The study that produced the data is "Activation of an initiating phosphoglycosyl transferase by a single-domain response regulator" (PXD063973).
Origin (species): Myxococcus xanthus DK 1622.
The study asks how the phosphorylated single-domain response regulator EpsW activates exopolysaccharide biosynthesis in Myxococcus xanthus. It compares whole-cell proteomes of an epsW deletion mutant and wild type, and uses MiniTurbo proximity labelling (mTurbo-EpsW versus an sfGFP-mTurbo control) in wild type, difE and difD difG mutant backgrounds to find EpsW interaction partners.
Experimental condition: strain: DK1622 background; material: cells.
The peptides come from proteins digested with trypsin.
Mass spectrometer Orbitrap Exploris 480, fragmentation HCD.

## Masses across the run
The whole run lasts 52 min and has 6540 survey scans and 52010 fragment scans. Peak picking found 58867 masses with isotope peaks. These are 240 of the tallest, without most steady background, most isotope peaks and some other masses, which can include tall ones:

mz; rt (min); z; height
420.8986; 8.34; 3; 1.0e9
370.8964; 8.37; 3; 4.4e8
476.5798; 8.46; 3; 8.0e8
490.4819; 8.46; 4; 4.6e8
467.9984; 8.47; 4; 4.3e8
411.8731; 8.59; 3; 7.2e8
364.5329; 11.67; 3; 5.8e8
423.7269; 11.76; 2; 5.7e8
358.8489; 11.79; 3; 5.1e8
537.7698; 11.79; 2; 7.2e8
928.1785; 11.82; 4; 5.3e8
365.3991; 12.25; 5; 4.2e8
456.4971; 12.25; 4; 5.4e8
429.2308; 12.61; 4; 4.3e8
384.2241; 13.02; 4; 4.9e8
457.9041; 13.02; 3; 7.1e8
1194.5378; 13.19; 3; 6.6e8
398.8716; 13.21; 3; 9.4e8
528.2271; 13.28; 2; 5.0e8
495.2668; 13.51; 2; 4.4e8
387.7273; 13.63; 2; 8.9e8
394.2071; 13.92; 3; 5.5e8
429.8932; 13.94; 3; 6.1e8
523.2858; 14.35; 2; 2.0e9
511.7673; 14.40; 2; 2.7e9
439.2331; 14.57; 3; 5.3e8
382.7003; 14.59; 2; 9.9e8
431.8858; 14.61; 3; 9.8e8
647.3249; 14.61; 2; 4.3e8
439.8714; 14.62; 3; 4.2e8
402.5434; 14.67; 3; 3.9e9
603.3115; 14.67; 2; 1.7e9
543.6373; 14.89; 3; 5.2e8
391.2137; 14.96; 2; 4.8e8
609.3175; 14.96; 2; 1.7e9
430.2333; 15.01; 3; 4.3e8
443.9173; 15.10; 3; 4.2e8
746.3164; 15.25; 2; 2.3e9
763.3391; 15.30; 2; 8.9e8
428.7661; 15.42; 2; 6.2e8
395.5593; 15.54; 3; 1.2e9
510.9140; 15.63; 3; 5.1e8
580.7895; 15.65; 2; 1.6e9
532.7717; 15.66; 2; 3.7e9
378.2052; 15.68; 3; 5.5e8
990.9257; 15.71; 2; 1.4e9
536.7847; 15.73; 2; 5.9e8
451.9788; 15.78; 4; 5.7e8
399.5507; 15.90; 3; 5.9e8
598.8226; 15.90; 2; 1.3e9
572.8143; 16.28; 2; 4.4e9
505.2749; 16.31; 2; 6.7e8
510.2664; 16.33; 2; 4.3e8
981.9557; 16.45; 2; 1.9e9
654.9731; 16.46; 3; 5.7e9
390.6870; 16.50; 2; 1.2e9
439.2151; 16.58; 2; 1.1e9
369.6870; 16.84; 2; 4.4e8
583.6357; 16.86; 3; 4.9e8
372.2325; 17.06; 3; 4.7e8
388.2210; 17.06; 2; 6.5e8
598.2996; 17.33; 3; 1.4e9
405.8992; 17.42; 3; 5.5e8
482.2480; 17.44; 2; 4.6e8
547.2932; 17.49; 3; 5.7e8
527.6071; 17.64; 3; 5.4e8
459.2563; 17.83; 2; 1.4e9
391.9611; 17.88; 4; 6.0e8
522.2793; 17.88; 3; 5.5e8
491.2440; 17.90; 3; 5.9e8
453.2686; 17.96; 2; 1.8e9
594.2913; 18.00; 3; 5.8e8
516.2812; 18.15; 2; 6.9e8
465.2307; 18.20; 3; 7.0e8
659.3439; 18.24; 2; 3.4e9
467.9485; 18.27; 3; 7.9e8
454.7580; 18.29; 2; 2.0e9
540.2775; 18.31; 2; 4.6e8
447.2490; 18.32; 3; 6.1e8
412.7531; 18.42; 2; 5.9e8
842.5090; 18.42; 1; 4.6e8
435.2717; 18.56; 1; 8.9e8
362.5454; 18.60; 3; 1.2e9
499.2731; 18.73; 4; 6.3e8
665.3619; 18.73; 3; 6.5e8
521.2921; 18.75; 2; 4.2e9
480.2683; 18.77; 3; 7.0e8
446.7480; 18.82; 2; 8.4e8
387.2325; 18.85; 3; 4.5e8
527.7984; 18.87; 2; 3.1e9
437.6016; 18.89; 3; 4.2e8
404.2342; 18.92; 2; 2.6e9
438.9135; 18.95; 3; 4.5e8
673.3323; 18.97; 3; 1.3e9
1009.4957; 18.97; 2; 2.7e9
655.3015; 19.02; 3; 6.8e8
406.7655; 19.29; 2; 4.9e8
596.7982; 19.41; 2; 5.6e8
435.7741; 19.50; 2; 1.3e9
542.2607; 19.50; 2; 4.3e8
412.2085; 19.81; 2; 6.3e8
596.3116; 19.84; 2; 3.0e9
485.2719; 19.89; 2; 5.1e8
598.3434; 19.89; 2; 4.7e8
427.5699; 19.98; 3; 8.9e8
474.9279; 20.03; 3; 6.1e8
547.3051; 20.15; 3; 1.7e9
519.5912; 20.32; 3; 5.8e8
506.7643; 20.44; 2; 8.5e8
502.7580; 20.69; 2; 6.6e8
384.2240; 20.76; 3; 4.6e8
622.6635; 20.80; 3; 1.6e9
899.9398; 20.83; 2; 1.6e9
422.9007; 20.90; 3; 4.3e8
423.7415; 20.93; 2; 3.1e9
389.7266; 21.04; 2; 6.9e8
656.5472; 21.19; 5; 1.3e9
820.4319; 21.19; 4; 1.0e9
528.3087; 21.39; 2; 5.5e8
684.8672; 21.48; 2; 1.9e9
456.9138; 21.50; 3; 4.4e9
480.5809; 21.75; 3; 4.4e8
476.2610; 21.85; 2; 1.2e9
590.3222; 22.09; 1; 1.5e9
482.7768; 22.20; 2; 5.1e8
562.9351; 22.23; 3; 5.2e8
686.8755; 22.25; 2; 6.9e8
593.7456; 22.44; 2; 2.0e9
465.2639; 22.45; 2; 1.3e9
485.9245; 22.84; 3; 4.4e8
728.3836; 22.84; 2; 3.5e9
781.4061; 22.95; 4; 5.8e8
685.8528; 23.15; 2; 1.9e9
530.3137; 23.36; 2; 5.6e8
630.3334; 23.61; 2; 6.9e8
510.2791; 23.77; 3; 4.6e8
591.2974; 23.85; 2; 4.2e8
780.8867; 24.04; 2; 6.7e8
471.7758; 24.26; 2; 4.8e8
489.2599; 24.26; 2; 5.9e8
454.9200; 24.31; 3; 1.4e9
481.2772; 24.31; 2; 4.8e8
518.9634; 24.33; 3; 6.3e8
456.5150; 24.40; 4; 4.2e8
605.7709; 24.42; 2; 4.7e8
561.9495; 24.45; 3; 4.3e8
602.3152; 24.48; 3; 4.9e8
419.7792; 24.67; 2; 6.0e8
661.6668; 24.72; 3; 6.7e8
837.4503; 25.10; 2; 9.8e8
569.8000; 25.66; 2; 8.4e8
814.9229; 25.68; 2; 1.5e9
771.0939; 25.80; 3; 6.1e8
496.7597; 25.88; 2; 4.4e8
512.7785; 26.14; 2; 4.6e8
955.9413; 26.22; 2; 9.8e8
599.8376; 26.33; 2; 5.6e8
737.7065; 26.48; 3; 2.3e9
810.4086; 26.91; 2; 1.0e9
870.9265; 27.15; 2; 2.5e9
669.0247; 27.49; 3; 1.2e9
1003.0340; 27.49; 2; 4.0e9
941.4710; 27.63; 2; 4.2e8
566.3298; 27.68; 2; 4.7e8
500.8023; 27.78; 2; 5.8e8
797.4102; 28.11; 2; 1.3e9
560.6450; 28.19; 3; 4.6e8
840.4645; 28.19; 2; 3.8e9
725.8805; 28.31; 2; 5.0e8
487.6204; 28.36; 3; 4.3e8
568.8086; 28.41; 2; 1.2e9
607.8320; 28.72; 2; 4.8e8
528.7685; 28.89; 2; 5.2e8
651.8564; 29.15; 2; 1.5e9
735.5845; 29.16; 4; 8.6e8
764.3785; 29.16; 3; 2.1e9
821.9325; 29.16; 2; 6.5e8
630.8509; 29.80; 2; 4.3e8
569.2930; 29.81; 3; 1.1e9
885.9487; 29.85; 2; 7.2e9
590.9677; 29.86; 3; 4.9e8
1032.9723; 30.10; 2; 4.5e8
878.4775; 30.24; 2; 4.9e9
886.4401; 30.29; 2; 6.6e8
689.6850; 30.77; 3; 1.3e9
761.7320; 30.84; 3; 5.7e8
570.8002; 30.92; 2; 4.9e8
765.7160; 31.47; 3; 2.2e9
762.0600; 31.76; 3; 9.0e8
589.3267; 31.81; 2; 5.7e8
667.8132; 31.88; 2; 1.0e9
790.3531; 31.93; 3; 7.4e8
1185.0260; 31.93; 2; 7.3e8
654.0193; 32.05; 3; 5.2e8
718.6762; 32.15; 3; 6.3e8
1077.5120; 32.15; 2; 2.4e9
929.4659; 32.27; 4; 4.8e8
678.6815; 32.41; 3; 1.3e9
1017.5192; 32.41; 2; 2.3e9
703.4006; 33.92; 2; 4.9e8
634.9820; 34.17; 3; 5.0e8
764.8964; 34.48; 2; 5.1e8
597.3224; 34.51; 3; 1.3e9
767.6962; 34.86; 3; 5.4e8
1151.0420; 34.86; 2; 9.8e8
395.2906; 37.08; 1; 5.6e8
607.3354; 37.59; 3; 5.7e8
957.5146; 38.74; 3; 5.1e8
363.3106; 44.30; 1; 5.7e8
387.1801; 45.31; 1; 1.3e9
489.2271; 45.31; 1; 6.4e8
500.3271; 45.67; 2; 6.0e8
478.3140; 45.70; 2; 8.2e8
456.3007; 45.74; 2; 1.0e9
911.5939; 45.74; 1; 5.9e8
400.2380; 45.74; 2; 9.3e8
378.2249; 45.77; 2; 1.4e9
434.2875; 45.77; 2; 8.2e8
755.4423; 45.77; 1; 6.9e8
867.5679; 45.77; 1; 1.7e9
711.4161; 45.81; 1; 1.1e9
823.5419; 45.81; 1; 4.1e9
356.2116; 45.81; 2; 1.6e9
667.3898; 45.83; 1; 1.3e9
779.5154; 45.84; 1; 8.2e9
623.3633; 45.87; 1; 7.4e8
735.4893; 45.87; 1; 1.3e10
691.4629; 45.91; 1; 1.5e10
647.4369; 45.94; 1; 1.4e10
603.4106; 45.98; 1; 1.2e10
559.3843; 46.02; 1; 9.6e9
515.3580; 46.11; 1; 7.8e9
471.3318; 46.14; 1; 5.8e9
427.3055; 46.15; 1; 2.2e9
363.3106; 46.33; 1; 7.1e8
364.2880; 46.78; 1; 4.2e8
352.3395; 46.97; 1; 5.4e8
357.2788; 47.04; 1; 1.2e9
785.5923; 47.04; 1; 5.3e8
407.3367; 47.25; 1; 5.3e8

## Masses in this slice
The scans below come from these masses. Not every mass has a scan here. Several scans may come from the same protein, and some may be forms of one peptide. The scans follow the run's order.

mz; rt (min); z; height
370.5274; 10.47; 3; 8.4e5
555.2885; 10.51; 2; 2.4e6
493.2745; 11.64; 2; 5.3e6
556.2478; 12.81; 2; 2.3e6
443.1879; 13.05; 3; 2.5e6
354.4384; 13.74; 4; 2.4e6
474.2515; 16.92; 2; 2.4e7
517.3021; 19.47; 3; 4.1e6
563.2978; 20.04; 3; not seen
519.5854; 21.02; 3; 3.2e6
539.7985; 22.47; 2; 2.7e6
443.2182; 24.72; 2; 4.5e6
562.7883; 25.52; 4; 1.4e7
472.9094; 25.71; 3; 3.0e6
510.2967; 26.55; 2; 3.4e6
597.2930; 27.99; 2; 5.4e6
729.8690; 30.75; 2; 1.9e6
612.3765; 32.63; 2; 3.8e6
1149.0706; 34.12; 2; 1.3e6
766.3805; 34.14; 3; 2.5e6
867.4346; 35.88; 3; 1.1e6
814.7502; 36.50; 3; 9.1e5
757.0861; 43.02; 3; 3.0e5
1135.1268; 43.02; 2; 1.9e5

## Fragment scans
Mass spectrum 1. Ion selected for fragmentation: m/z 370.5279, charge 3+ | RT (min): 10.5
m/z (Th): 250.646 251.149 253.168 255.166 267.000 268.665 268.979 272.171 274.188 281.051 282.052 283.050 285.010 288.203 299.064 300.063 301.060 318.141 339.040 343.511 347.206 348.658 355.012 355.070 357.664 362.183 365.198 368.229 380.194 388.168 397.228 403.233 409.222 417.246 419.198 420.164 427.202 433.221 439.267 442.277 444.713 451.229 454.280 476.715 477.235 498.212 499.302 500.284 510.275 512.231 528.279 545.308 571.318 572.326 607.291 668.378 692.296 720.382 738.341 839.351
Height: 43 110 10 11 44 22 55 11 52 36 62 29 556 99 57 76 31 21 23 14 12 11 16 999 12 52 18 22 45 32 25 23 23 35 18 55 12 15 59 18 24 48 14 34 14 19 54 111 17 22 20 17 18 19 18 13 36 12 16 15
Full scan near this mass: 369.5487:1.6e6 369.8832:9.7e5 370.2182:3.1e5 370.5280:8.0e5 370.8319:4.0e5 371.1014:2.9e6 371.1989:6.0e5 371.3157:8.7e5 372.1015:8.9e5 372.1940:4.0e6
Proposed peptides:
* HLEANQELR - 90%
Source protein: DnaJ domain protein (MXAN_2049, Q1DAP5)
Marked peaks: 251.149 b2; 288.203 y2; 362.183 b3-H2O; 380.194 b3; 417.246 y3; 433.221 b4-H2O; 451.229 b4; 528.279 y4-NH3; 545.308 y4
Likely co-fragmented peptide: AKAPAPAPEVR, 3+, precursor 369.55. Ions: 274.188 y2; 368.229 b4; 403.233 y3; 439.267 b5; 500.284 y4; 571.318 y5; 668.378 y6

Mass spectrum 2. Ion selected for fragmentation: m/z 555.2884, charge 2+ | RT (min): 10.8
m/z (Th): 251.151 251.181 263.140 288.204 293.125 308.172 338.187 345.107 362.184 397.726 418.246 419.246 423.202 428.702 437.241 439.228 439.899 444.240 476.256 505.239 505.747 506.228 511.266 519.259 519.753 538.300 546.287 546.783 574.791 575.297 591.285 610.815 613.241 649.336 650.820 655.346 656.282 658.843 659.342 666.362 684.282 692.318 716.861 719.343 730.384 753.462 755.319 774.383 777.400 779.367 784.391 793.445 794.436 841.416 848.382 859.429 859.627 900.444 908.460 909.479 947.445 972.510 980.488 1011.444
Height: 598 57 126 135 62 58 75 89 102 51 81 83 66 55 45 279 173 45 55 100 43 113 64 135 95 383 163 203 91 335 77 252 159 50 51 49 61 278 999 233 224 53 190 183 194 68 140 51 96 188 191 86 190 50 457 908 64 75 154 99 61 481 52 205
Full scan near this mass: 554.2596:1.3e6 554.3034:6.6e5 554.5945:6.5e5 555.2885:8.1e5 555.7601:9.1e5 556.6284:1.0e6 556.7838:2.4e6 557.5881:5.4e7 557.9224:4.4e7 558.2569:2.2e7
Proposed peptides:
* HLEANQELR - 99%
Source protein: DnaJ domain protein (MXAN_2049, Q1DAP5)
Marked peaks: 251.151 b2; 288.204 y2; 362.184 b3-H2O; 546.287 precursor-H2O++; 546.783 precursor-NH3++; 659.342 y5; 730.384 y6; 841.416 y7-H2O; 859.429 y7; 972.510 y8
Likely co-fragmented peptide: VYEQM[+15.9949]AEPK, 2+, precursor 555.76. Ions: 263.140 b2; 591.285 y5; 719.343 y6; 848.382 y7; 1011.444 y8

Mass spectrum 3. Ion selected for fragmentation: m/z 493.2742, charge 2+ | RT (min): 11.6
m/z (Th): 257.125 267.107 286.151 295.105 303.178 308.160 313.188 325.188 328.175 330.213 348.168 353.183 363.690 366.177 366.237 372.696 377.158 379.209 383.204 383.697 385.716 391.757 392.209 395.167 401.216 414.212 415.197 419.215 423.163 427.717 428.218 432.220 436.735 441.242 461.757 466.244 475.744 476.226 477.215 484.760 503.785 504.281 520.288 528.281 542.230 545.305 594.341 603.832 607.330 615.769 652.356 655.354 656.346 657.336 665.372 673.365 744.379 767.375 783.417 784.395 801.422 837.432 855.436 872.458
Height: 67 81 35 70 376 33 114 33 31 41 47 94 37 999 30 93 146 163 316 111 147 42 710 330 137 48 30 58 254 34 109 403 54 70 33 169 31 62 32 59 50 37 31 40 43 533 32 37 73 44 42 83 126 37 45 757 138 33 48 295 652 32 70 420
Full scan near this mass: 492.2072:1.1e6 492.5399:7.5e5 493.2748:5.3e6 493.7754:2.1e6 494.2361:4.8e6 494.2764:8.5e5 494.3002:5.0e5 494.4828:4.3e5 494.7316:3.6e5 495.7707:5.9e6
Proposed peptides:
* LAQQLEQR - 99%
Source protein: DnaJ domain protein (MXAN_2049, Q1DAP5)
Marked peaks: 257.125 int QQ; 286.151 y2-NH3; 303.178 y2; 313.188 b3; 392.209 y6-H2O++; 401.216 y6++; 414.212 y3-H2O; 415.197 y3-NH3; 428.218 y7-NH3++; 432.220 y3; 436.735 y7++; 441.242 b4; 484.760 precursor-NH3++; 528.281 y4-NH3; 545.305 y4; 655.354 y5-H2O; 673.365 y5; 783.417 y6-H2O; 784.395 y6-NH3; 801.422 y6; 855.436 y7-NH3; 872.458 y7

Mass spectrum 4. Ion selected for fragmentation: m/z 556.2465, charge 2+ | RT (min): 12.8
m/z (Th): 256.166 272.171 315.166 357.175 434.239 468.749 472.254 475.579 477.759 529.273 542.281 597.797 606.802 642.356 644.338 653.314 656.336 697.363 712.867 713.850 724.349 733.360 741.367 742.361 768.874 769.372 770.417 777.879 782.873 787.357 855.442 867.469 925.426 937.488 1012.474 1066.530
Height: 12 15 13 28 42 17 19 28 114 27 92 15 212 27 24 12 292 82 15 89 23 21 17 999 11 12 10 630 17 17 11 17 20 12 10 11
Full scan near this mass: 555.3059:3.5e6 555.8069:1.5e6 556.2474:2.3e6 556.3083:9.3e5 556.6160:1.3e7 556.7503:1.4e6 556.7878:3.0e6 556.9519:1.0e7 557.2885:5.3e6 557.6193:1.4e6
Proposed peptides:
* ADSNADDLYK - 90%
Source protein: DnaJ domain protein (MXAN_2049, Q1DAP5)
Marked peaks: 653.314 y5; 724.349 y6; 925.426 y8
Likely co-fragmented peptide: ASSPQLGAEPR, 2+, precursor 556.79. Ions: 272.171 y2; 472.254 y4; 529.273 y5; 642.356 y6; 770.417 y7; 867.469 y8

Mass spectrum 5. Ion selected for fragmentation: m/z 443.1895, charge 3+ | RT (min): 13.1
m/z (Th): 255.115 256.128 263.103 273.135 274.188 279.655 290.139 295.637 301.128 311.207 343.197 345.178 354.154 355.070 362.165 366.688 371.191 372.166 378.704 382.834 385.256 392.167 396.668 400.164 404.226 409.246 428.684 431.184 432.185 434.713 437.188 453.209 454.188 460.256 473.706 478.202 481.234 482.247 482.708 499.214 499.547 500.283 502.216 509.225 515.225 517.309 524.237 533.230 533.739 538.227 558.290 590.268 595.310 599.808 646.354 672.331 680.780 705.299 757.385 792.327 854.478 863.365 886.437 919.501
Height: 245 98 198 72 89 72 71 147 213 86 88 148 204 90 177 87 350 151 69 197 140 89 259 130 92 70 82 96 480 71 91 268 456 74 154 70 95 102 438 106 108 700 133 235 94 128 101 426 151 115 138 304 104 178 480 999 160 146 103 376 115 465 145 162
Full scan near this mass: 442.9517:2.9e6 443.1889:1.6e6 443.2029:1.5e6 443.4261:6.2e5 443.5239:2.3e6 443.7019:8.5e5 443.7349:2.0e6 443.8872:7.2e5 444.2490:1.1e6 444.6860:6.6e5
Proposed peptides:
* DFTTASDHYDR - 99%
Source protein: DnaJ domain protein (MXAN_2049, Q1DAP5)
Marked peaks: 263.103 b2; 295.637 y4++; 396.668 y6++; 432.185 y7++; 437.188 precursor-H2O+++; 453.209 y3; 473.706 y8-H2O++; 482.708 y8++; 533.230 y9++; 590.268 y4; 705.299 y5; 792.327 y6; 863.365 y7

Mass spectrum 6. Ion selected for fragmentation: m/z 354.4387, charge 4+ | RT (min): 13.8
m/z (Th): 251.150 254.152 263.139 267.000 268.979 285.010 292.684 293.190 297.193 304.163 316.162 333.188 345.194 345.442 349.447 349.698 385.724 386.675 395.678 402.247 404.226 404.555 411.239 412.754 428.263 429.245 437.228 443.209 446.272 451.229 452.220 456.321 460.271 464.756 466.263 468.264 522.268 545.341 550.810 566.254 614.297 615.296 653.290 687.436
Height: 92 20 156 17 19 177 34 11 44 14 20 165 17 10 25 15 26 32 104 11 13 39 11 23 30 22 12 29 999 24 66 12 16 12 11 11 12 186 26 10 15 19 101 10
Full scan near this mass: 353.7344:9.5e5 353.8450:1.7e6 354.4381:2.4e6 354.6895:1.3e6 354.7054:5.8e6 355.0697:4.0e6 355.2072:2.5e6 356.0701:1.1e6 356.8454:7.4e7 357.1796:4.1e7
Proposed peptides:
* ADQFEHKVELAK - 90%
Source protein: Alpha-2-macroglobulin (MXAN_0585, Q1DES0)
Marked peaks: 412.754 y7++; 460.271 y4; 468.264 y8-H2O++; 550.810 y9++; 687.436 y6

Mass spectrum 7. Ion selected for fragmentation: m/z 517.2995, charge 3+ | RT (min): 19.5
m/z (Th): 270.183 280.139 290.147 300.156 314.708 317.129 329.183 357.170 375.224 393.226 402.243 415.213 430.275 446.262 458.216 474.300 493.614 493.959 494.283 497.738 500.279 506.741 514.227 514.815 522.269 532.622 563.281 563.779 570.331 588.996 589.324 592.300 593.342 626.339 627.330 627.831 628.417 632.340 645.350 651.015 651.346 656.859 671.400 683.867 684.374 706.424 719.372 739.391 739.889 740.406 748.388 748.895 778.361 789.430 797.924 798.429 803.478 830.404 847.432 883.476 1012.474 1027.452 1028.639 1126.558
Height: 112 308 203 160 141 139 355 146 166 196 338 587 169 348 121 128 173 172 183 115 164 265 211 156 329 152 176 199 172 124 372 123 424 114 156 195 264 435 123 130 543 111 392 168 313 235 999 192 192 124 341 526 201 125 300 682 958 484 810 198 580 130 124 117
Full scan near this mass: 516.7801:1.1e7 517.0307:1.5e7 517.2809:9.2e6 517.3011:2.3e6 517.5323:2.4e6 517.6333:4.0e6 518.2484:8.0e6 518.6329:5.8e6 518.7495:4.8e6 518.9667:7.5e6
Proposed peptides:
* AHALEPKPLYLAAR - 99%
Source protein: DnaJ domain protein (MXAN_2049, Q1DAP5)
Marked peaks: 280.139 b3; 393.226 b4; 402.243 y7++; 430.275 y4; 514.815 y9++; 522.269 b5; 570.331 y10-H2O++; 593.342 y5; 671.400 y12++; 706.424 y6; 803.478 y7; 1028.639 y9
Likely co-fragmented peptide: IGEGLVELKLPHGEHGGHGK, 4+, precursor 516.78. Ions: 300.156 b3; 592.300 y6; 778.361 y8; 1012.474 y10

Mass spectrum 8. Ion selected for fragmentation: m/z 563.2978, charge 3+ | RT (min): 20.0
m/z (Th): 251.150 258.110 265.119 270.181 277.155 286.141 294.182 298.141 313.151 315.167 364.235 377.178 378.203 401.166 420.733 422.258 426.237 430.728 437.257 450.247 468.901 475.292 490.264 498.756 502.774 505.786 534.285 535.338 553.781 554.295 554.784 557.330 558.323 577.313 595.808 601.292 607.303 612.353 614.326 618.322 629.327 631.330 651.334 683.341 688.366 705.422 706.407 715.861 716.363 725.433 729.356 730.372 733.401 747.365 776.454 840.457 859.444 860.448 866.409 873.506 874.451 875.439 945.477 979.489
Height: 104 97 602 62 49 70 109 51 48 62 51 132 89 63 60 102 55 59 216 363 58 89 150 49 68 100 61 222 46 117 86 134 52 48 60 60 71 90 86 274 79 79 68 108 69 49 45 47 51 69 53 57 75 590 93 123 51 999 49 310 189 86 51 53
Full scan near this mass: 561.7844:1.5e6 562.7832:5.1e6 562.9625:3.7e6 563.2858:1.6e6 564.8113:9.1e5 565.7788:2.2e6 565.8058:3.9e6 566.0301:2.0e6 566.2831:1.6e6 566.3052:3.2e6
Proposed peptides:
* TSKSPQLAGEMPAELK with an M+1 precursor - 30%
* LAYAAEAGLVDRADPR - 15%
Source protein: Phosphoribosyl transferase domain protein (MXAN_1075, Q1DDD8), if the peptide is right
Marked peaks, taking the likeliest candidate: 315.167 b6++; 557.330 y5; 629.327 b6; 688.366 y6; 945.477 y9

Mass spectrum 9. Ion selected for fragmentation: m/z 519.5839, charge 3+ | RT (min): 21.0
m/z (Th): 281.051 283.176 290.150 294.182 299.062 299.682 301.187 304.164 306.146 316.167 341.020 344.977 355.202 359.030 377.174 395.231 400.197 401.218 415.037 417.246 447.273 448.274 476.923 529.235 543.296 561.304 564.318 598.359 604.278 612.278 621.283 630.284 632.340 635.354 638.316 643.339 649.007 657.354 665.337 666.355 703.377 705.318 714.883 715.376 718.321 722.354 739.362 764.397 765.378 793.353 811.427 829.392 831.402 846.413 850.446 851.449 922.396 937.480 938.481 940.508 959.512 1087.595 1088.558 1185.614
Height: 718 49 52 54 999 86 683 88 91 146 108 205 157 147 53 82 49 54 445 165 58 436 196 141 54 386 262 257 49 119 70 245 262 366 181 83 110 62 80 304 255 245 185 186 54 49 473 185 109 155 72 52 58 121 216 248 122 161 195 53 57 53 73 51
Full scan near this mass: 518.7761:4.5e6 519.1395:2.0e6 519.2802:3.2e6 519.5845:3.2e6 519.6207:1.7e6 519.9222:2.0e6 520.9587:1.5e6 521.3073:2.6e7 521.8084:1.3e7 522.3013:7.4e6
Proposed peptides:
* RQDETYEAFIER - 99%
Source protein: GTP pyrophosphokinase (MXAN_1364, Q1DCK2)
Marked peaks: 304.164 y2; 400.197 b3; 417.246 y3; 529.235 b4; 564.318 y4; 612.278 b5-H2O; 630.284 b5; 635.354 y5; 764.397 y6; 793.353 b6; 922.396 b7
Likely co-fragmented peptide: VSFAAPYPGK, 2+, precursor 518.78. Ions: 301.187 y3; 561.304 y5; 632.340 y6; 703.377 y7; 850.446 y8; 937.480 y9

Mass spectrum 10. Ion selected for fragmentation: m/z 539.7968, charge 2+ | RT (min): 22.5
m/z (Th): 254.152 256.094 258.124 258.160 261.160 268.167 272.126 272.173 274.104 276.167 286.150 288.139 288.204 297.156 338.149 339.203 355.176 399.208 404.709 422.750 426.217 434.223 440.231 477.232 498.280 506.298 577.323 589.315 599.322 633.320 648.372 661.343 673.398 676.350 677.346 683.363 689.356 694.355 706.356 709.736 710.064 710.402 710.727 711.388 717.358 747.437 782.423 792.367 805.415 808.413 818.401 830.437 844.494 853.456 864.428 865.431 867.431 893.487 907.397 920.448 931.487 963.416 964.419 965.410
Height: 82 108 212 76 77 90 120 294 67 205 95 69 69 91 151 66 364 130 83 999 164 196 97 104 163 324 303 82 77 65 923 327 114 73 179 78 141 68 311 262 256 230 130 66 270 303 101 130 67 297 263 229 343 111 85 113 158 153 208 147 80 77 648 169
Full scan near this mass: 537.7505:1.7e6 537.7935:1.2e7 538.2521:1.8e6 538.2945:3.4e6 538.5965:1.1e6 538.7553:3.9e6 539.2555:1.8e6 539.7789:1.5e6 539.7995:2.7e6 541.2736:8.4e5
Proposed peptides: no reliable match

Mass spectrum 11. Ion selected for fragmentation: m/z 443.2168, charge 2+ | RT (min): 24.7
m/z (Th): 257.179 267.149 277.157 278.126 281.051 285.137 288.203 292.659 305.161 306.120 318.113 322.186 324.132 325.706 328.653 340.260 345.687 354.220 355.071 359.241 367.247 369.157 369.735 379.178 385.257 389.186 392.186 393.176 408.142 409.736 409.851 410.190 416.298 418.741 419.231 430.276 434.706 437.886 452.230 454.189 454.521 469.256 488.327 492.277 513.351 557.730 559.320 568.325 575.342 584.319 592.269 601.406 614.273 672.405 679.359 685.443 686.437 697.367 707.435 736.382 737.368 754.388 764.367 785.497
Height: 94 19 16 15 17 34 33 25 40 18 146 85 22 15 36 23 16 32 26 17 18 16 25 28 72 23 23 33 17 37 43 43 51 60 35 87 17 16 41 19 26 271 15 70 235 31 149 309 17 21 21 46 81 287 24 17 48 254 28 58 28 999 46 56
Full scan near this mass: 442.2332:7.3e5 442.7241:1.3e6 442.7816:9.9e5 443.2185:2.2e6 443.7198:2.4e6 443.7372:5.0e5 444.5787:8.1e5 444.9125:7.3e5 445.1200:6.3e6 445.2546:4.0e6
Proposed peptides:
* MGEVFFR - 99%
Source protein: DnaJ domain protein (MXAN_2049, Q1DAP5)
Marked peaks: 305.161 y2-NH3; 318.113 b3; 322.186 y2; 434.706 precursor-NH3++; 452.230 y3-NH3; 469.256 y3; 568.325 y4; 679.359 y5-H2O; 697.367 y5; 736.382 y6-H2O; 737.368 y6-NH3; 754.388 y6
Likely co-fragmented peptide: VLLEAALR, 2+, precursor 442.78. Ions: 288.203 y2; 359.241 y3; 430.276 y4; 559.320 y5; 672.405 y6

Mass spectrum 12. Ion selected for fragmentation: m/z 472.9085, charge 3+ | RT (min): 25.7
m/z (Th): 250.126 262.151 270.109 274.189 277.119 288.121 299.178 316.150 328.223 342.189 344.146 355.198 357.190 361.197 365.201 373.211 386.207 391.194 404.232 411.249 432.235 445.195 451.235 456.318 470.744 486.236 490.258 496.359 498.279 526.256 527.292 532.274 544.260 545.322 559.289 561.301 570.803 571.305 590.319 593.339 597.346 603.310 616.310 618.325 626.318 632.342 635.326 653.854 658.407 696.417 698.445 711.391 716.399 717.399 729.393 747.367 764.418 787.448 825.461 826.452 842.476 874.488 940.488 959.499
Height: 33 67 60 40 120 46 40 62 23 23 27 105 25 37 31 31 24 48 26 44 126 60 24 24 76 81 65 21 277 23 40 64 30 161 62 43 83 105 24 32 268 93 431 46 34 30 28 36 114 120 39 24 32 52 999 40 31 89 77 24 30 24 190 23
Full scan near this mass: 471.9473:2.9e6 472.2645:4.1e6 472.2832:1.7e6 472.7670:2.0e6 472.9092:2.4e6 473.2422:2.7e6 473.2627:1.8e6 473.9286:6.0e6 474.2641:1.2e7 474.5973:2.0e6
Proposed peptides:
* FESLDEVVSHVR - 99%
Source protein: Aldehyde dehydrogenase (MXAN_0625, Q1DEN0)
Marked peaks: 274.189 y2; 277.119 b2; 299.178 y5++; 316.150 int SLD; 344.146 int DEV; 404.232 y7-H2O++; 411.249 y3; 445.195 int ESLD; 470.744 y8++; 498.279 y4; 527.292 y9++; 570.803 y10++; 571.305 y10++ 13C; 597.346 y5; 626.318 y11-H2O++; 635.326 y11++; 696.417 y6; 825.461 y7; 940.488 y8
Likely co-fragmented peptide: LKTILELAEQQK, 3+, precursor 471.95. Ions: 456.318 b4; 532.274 y4; 603.310 y5; 698.445 b6; 716.399 y6

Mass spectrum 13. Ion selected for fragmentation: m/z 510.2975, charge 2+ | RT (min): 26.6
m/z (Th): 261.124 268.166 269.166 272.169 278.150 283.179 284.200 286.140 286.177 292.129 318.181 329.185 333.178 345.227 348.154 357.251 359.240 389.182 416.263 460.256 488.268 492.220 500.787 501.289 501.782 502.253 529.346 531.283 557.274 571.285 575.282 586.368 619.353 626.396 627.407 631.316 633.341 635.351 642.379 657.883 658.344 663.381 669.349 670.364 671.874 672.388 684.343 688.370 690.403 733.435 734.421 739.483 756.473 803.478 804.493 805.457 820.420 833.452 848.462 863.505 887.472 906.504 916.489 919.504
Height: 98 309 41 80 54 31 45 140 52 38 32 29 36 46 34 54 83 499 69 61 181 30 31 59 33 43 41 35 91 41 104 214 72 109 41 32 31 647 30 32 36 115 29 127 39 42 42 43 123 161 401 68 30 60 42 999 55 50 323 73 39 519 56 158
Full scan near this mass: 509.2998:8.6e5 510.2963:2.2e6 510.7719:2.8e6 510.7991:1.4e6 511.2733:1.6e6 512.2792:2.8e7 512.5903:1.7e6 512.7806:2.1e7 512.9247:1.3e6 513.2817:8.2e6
Proposed peptides:
* ITAVFEAIR - 99%
Source protein: DnaJ domain protein (MXAN_2049, Q1DAP5)
Marked peaks: 268.166 b3-H2O; 286.177 b3; 318.181 y5++; 348.154 int FEA; 359.240 y3; 501.289 precursor-H2O++; 501.782 precursor-NH3++; 635.351 y5; 734.421 y6; 805.457 y7; 906.504 y8
Likely co-fragmented peptide: VADFGLAGIR, 2+, precursor 509.78. Ions: 286.140 b3; 345.227 y3; 416.263 y4; 529.346 y5; 586.368 y6; 733.435 y7; 848.462 y8; 919.504 y9

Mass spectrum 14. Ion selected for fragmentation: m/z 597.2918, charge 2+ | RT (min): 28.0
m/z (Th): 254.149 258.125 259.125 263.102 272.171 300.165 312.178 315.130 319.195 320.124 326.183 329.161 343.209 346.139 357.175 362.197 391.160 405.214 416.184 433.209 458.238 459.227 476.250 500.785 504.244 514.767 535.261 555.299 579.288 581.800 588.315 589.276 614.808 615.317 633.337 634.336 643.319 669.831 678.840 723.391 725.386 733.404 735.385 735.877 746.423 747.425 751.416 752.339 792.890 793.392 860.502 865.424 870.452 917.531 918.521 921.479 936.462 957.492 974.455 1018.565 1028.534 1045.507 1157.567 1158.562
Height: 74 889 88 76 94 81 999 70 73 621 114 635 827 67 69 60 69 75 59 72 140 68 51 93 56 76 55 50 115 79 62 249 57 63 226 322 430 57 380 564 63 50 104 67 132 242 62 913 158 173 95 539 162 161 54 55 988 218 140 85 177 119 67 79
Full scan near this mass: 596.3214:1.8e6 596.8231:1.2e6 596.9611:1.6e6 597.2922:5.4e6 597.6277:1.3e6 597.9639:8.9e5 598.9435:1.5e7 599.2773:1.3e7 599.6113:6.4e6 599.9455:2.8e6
Proposed peptides:
* AWAIYMDPAR - 99%
Source protein: DnaJ domain protein (MXAN_2049, Q1DAP5)
Marked peaks: 258.125 b2; 326.183 y3-NH3; 329.161 b3; 343.209 y3; 458.238 y4; 589.276 y5; 752.339 y6; 865.424 y7; 936.462 y8

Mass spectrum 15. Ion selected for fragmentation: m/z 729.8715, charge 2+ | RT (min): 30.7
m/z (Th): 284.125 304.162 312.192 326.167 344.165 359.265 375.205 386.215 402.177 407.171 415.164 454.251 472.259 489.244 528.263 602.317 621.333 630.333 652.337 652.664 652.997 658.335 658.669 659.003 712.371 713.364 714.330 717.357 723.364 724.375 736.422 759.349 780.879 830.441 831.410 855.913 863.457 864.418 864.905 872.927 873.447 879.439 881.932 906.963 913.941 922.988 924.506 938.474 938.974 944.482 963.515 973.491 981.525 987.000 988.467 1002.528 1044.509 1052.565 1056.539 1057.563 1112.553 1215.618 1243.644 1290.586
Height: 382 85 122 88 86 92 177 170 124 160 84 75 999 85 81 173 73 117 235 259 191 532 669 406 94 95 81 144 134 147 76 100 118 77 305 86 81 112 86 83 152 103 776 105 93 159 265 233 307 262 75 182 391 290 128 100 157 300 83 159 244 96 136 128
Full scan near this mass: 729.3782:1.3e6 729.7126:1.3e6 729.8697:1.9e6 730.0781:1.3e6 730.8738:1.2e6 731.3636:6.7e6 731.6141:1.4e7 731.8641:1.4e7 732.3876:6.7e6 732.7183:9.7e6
Proposed peptides:
* SQWLNLDLGGAER - 90%
Source protein: Alpha-2-macroglobulin (MXAN_0585, Q1DES0)
Marked peaks: 304.162 y2; 375.205 y3; 402.177 b3; 489.244 y5; 602.317 y6; 717.357 y7; 724.375 b6-H2O; 830.441 y8; 944.482 y9; 1057.563 y10; 1243.644 y11

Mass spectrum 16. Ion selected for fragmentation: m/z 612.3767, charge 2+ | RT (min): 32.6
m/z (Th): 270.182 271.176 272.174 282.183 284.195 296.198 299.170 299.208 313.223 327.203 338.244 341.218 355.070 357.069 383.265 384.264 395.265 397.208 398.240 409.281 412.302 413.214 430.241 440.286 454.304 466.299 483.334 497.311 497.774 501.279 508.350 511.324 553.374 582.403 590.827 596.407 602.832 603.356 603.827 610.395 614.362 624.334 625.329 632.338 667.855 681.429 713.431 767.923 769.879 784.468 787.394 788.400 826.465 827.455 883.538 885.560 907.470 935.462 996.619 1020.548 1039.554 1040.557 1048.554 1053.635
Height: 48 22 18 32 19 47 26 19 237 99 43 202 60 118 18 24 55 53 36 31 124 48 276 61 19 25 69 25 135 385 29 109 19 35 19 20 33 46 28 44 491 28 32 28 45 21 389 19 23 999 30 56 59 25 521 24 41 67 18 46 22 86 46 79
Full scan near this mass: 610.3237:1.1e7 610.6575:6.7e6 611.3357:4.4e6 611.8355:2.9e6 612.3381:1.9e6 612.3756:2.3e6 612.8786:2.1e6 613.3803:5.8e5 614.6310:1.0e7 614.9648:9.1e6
Proposed peptides:
* GLGLVAVLAPGTR - 99%
Source protein: Alpha-2-macroglobulin (MXAN_0585, Q1DES0)
Marked peaks: 270.182 int GLV; 282.183 int LAP; 284.195 int LGL; 299.170 y6-NH3++; 313.223 a4; 341.218 b4; 383.265 int LGLV; 413.214 y4-NH3; 430.241 y4; 440.286 b5; 501.279 y5; 511.324 b6; 610.395 b7; 614.362 y6; 713.431 y7; 784.468 y8; 883.538 y9; 996.619 y10; 1053.635 y11

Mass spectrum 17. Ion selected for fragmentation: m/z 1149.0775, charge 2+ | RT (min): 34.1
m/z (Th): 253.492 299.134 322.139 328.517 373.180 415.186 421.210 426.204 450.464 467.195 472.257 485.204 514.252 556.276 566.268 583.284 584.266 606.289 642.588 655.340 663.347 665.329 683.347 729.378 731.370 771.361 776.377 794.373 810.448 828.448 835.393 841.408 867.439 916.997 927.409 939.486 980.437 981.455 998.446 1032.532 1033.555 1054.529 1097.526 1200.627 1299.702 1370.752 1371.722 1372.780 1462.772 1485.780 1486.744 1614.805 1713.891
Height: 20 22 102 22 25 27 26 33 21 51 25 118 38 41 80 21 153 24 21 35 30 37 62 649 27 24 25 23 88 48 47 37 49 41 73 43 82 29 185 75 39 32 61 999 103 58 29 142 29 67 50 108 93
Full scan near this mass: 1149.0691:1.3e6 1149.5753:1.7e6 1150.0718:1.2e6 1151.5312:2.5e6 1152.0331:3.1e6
Proposed peptides:
* SAYYVVEDAVPAGFVPLQEDK - 90%
Source protein: Alpha-2-macroglobulin (MXAN_0585, Q1DES0)
Marked peaks: 322.139 b3; 415.186 int VEDA; 426.204 int YYV; 467.195 b4-H2O; 472.257 int PAGFV; 485.204 b4; 556.276 a5; 566.268 b5-H2O; 584.266 b5; 665.329 b6-H2O; 683.347 b6; 729.378 y6; 794.373 b7-H2O; 810.448 y7-H2O; 828.448 y7; 927.409 b8; 980.437 b9-H2O; 998.446 b9; 1032.532 y9; 1097.526 b10; 1200.627 y11; 1299.702 y12; 1370.752 y13; 1485.780 y14; 1614.805 y15; 1713.891 y16

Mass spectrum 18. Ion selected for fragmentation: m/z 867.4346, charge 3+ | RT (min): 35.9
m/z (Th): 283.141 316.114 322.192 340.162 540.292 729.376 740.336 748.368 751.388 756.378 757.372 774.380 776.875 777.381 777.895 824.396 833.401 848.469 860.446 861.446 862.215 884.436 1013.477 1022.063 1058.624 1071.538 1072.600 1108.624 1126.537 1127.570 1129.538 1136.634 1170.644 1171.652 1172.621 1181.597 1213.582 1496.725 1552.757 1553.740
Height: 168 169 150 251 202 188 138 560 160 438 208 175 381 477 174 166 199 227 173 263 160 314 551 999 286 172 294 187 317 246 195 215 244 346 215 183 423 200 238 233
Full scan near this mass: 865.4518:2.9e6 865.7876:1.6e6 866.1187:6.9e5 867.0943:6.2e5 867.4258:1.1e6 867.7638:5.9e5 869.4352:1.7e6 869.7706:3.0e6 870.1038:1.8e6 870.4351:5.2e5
Proposed peptides:
* SAQGYATLAALGPGQSLEQSEAFFR with an M+1 precursor - 90%
Source protein: Alpha-2-macroglobulin (MXAN_0585, Q1DES0)
Marked peaks: 283.141 int PGQ; 322.192 y2; 340.162 int GPGQ; 540.292 y4; 748.368 y13++; 756.378 y6; 774.380 b8-H2O; 776.875 y14++; 777.381 y14++ 13C; 824.396 y15-H2O++; 833.401 y15++; 861.446 precursor-NH3+++; 884.436 y7; 1013.477 y8; 1126.537 y9; 1213.582 y10; 1552.757 y14

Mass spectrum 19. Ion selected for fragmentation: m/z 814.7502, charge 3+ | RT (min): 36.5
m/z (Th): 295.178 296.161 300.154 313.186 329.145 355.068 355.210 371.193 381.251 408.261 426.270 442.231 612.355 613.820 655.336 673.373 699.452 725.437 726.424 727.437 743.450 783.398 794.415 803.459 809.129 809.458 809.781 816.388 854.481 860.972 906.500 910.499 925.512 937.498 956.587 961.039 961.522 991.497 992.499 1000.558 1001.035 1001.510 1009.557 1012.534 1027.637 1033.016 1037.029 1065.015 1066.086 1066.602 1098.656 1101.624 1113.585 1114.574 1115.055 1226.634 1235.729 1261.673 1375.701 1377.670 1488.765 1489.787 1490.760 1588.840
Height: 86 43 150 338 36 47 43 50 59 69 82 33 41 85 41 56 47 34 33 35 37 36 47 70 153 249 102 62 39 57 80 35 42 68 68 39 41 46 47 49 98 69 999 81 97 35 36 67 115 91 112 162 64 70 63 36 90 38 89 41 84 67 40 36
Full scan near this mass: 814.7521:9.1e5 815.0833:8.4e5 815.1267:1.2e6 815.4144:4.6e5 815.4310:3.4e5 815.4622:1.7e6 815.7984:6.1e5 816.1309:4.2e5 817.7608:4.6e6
Proposed peptides:
* ALDAAQADVVIDFTSAELSVAHAK - 90%
Source protein: 4-hydroxy-tetrahydrodipicolinate reductase (dapB, Q1CZV9)
Marked peaks: 300.154 b3; 355.210 y3; 371.193 b4; 442.231 b5; 612.355 y6; 725.437 y7; 794.415 y15++; 854.481 y8; 925.512 y9; 992.499 y19-NH3++; 1001.035 y19++; 1012.534 y10; 1113.585 y11; 1375.701 y13; 1488.765 y14
Likely co-fragmented peptide: QLAIPTVDLEQHAASAVVLQALR, 3+, precursor 815.13. Ions: 313.186 b3; 426.270 b4; 699.452 y6; 956.587 y9; 1235.729 y12

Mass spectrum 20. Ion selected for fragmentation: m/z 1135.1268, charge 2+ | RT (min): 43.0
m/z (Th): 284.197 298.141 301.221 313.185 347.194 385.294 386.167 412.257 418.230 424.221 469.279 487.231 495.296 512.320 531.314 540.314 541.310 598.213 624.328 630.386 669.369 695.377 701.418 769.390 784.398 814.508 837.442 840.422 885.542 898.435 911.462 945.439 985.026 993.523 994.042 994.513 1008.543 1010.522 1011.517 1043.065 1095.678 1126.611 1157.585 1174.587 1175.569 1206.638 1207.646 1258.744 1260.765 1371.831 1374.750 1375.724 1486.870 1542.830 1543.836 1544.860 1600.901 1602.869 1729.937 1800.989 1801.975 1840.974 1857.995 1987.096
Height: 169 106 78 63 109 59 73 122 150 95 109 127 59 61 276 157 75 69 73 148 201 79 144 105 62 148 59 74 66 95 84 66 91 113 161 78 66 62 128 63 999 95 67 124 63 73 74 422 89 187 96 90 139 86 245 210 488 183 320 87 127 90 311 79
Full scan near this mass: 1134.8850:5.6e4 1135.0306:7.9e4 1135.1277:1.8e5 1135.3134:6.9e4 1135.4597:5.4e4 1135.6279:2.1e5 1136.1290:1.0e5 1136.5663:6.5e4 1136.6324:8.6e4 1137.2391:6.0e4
Proposed peptides:
* ALVQGAEGGDLYPLALAVLAAEK - 99%
Source protein: Alpha-2-macroglobulin (MXAN_0585, Q1DES0)
Marked peaks: 284.197 b3; 347.194 y3; 386.167 int QGAE; 412.257 b4; 418.230 y4; 469.279 b5; 512.320 a6; 531.314 y5; 540.314 b6; 630.386 y6; 669.369 b7; 701.418 y7; 814.508 y8; 885.542 y9; 898.435 b10; 985.026 y20-NH3++; 993.523 y20++; 1011.517 b11; 1043.065 y21++; 1095.678 y11; 1126.611 precursor-NH3++; 1174.587 b12; 1258.744 y12; 1371.831 y13; 1486.870 y14; 1600.901 y16; 1729.937 y17; 1800.989 y18; 1840.974 y19-NH3; 1857.995 y19

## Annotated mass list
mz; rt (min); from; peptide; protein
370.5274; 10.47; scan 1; HLEANQELR; DnaJ domain protein (Q1DAP5)
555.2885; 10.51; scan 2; HLEANQELR; DnaJ domain protein (Q1DAP5)
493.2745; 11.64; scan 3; LAQQLEQR; DnaJ domain protein (Q1DAP5)
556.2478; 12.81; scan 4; ADSNADDLYK; DnaJ domain protein (Q1DAP5)
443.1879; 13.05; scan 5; DFTTASDHYDR; DnaJ domain protein (Q1DAP5)
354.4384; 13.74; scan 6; ADQFEHKVELAK; Alpha-2-macroglobulin (Q1DES0)
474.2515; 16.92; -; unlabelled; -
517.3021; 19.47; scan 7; AHALEPKPLYLAAR; DnaJ domain protein (Q1DAP5)
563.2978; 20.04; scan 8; TSKSPQLAGEMPAELK with an M+1 precursor (only a guess); Phosphoribosyl transferase domain protein (Q1DDD8), if the peptide is right
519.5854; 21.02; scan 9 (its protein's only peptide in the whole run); RQDETYEAFIER; GTP pyrophosphokinase (Q1DCK2) (rests on one peptide)
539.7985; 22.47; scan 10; unlabelled; -
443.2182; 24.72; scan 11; MGEVFFR; DnaJ domain protein (Q1DAP5)
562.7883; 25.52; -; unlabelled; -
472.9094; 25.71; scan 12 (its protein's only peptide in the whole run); FESLDEVVSHVR; Aldehyde dehydrogenase (Q1DEN0) (rests on one peptide)
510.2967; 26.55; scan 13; ITAVFEAIR; DnaJ domain protein (Q1DAP5)
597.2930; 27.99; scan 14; AWAIYMDPAR; DnaJ domain protein (Q1DAP5)
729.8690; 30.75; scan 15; SQWLNLDLGGAER; Alpha-2-macroglobulin (Q1DES0)
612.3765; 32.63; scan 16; GLGLVAVLAPGTR; Alpha-2-macroglobulin (Q1DES0)
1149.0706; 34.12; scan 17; SAYYVVEDAVPAGFVPLQEDK; Alpha-2-macroglobulin (Q1DES0)
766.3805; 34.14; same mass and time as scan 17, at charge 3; SAYYVVEDAVPAGFVPLQEDK; Alpha-2-macroglobulin (Q1DES0)
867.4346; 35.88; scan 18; SAQGYATLAALGPGQSLEQSEAFFR with an M+1 precursor; Alpha-2-macroglobulin (Q1DES0)
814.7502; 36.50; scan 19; ALDAAQADVVIDFTSAELSVAHAK; dapB
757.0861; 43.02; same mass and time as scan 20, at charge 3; ALVQGAEGGDLYPLALAVLAAEK; Alpha-2-macroglobulin (Q1DES0)
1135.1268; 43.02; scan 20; ALVQGAEGGDLYPLALAVLAAEK; Alpha-2-macroglobulin (Q1DES0)

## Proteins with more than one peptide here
- Scans 1, 2, 3, 4, 5, 7, 11, 13 and 14: 8 peptides of DnaJ domain protein (MXAN_2049, Q1DAP5). These scans cover residues 41-48, 100-108, 152-168, 171-205 and 260-268 of its 285 residues.
- Scans 6, 15, 16, 17, 18 and 20: 6 peptides of Alpha-2-macroglobulin (MXAN_0585, Q1DES0). These scans cover residues 152-164, 981-992, 1224-1246, 1266-1290, 1373-1385 and 1461-1481 of its 1572 residues.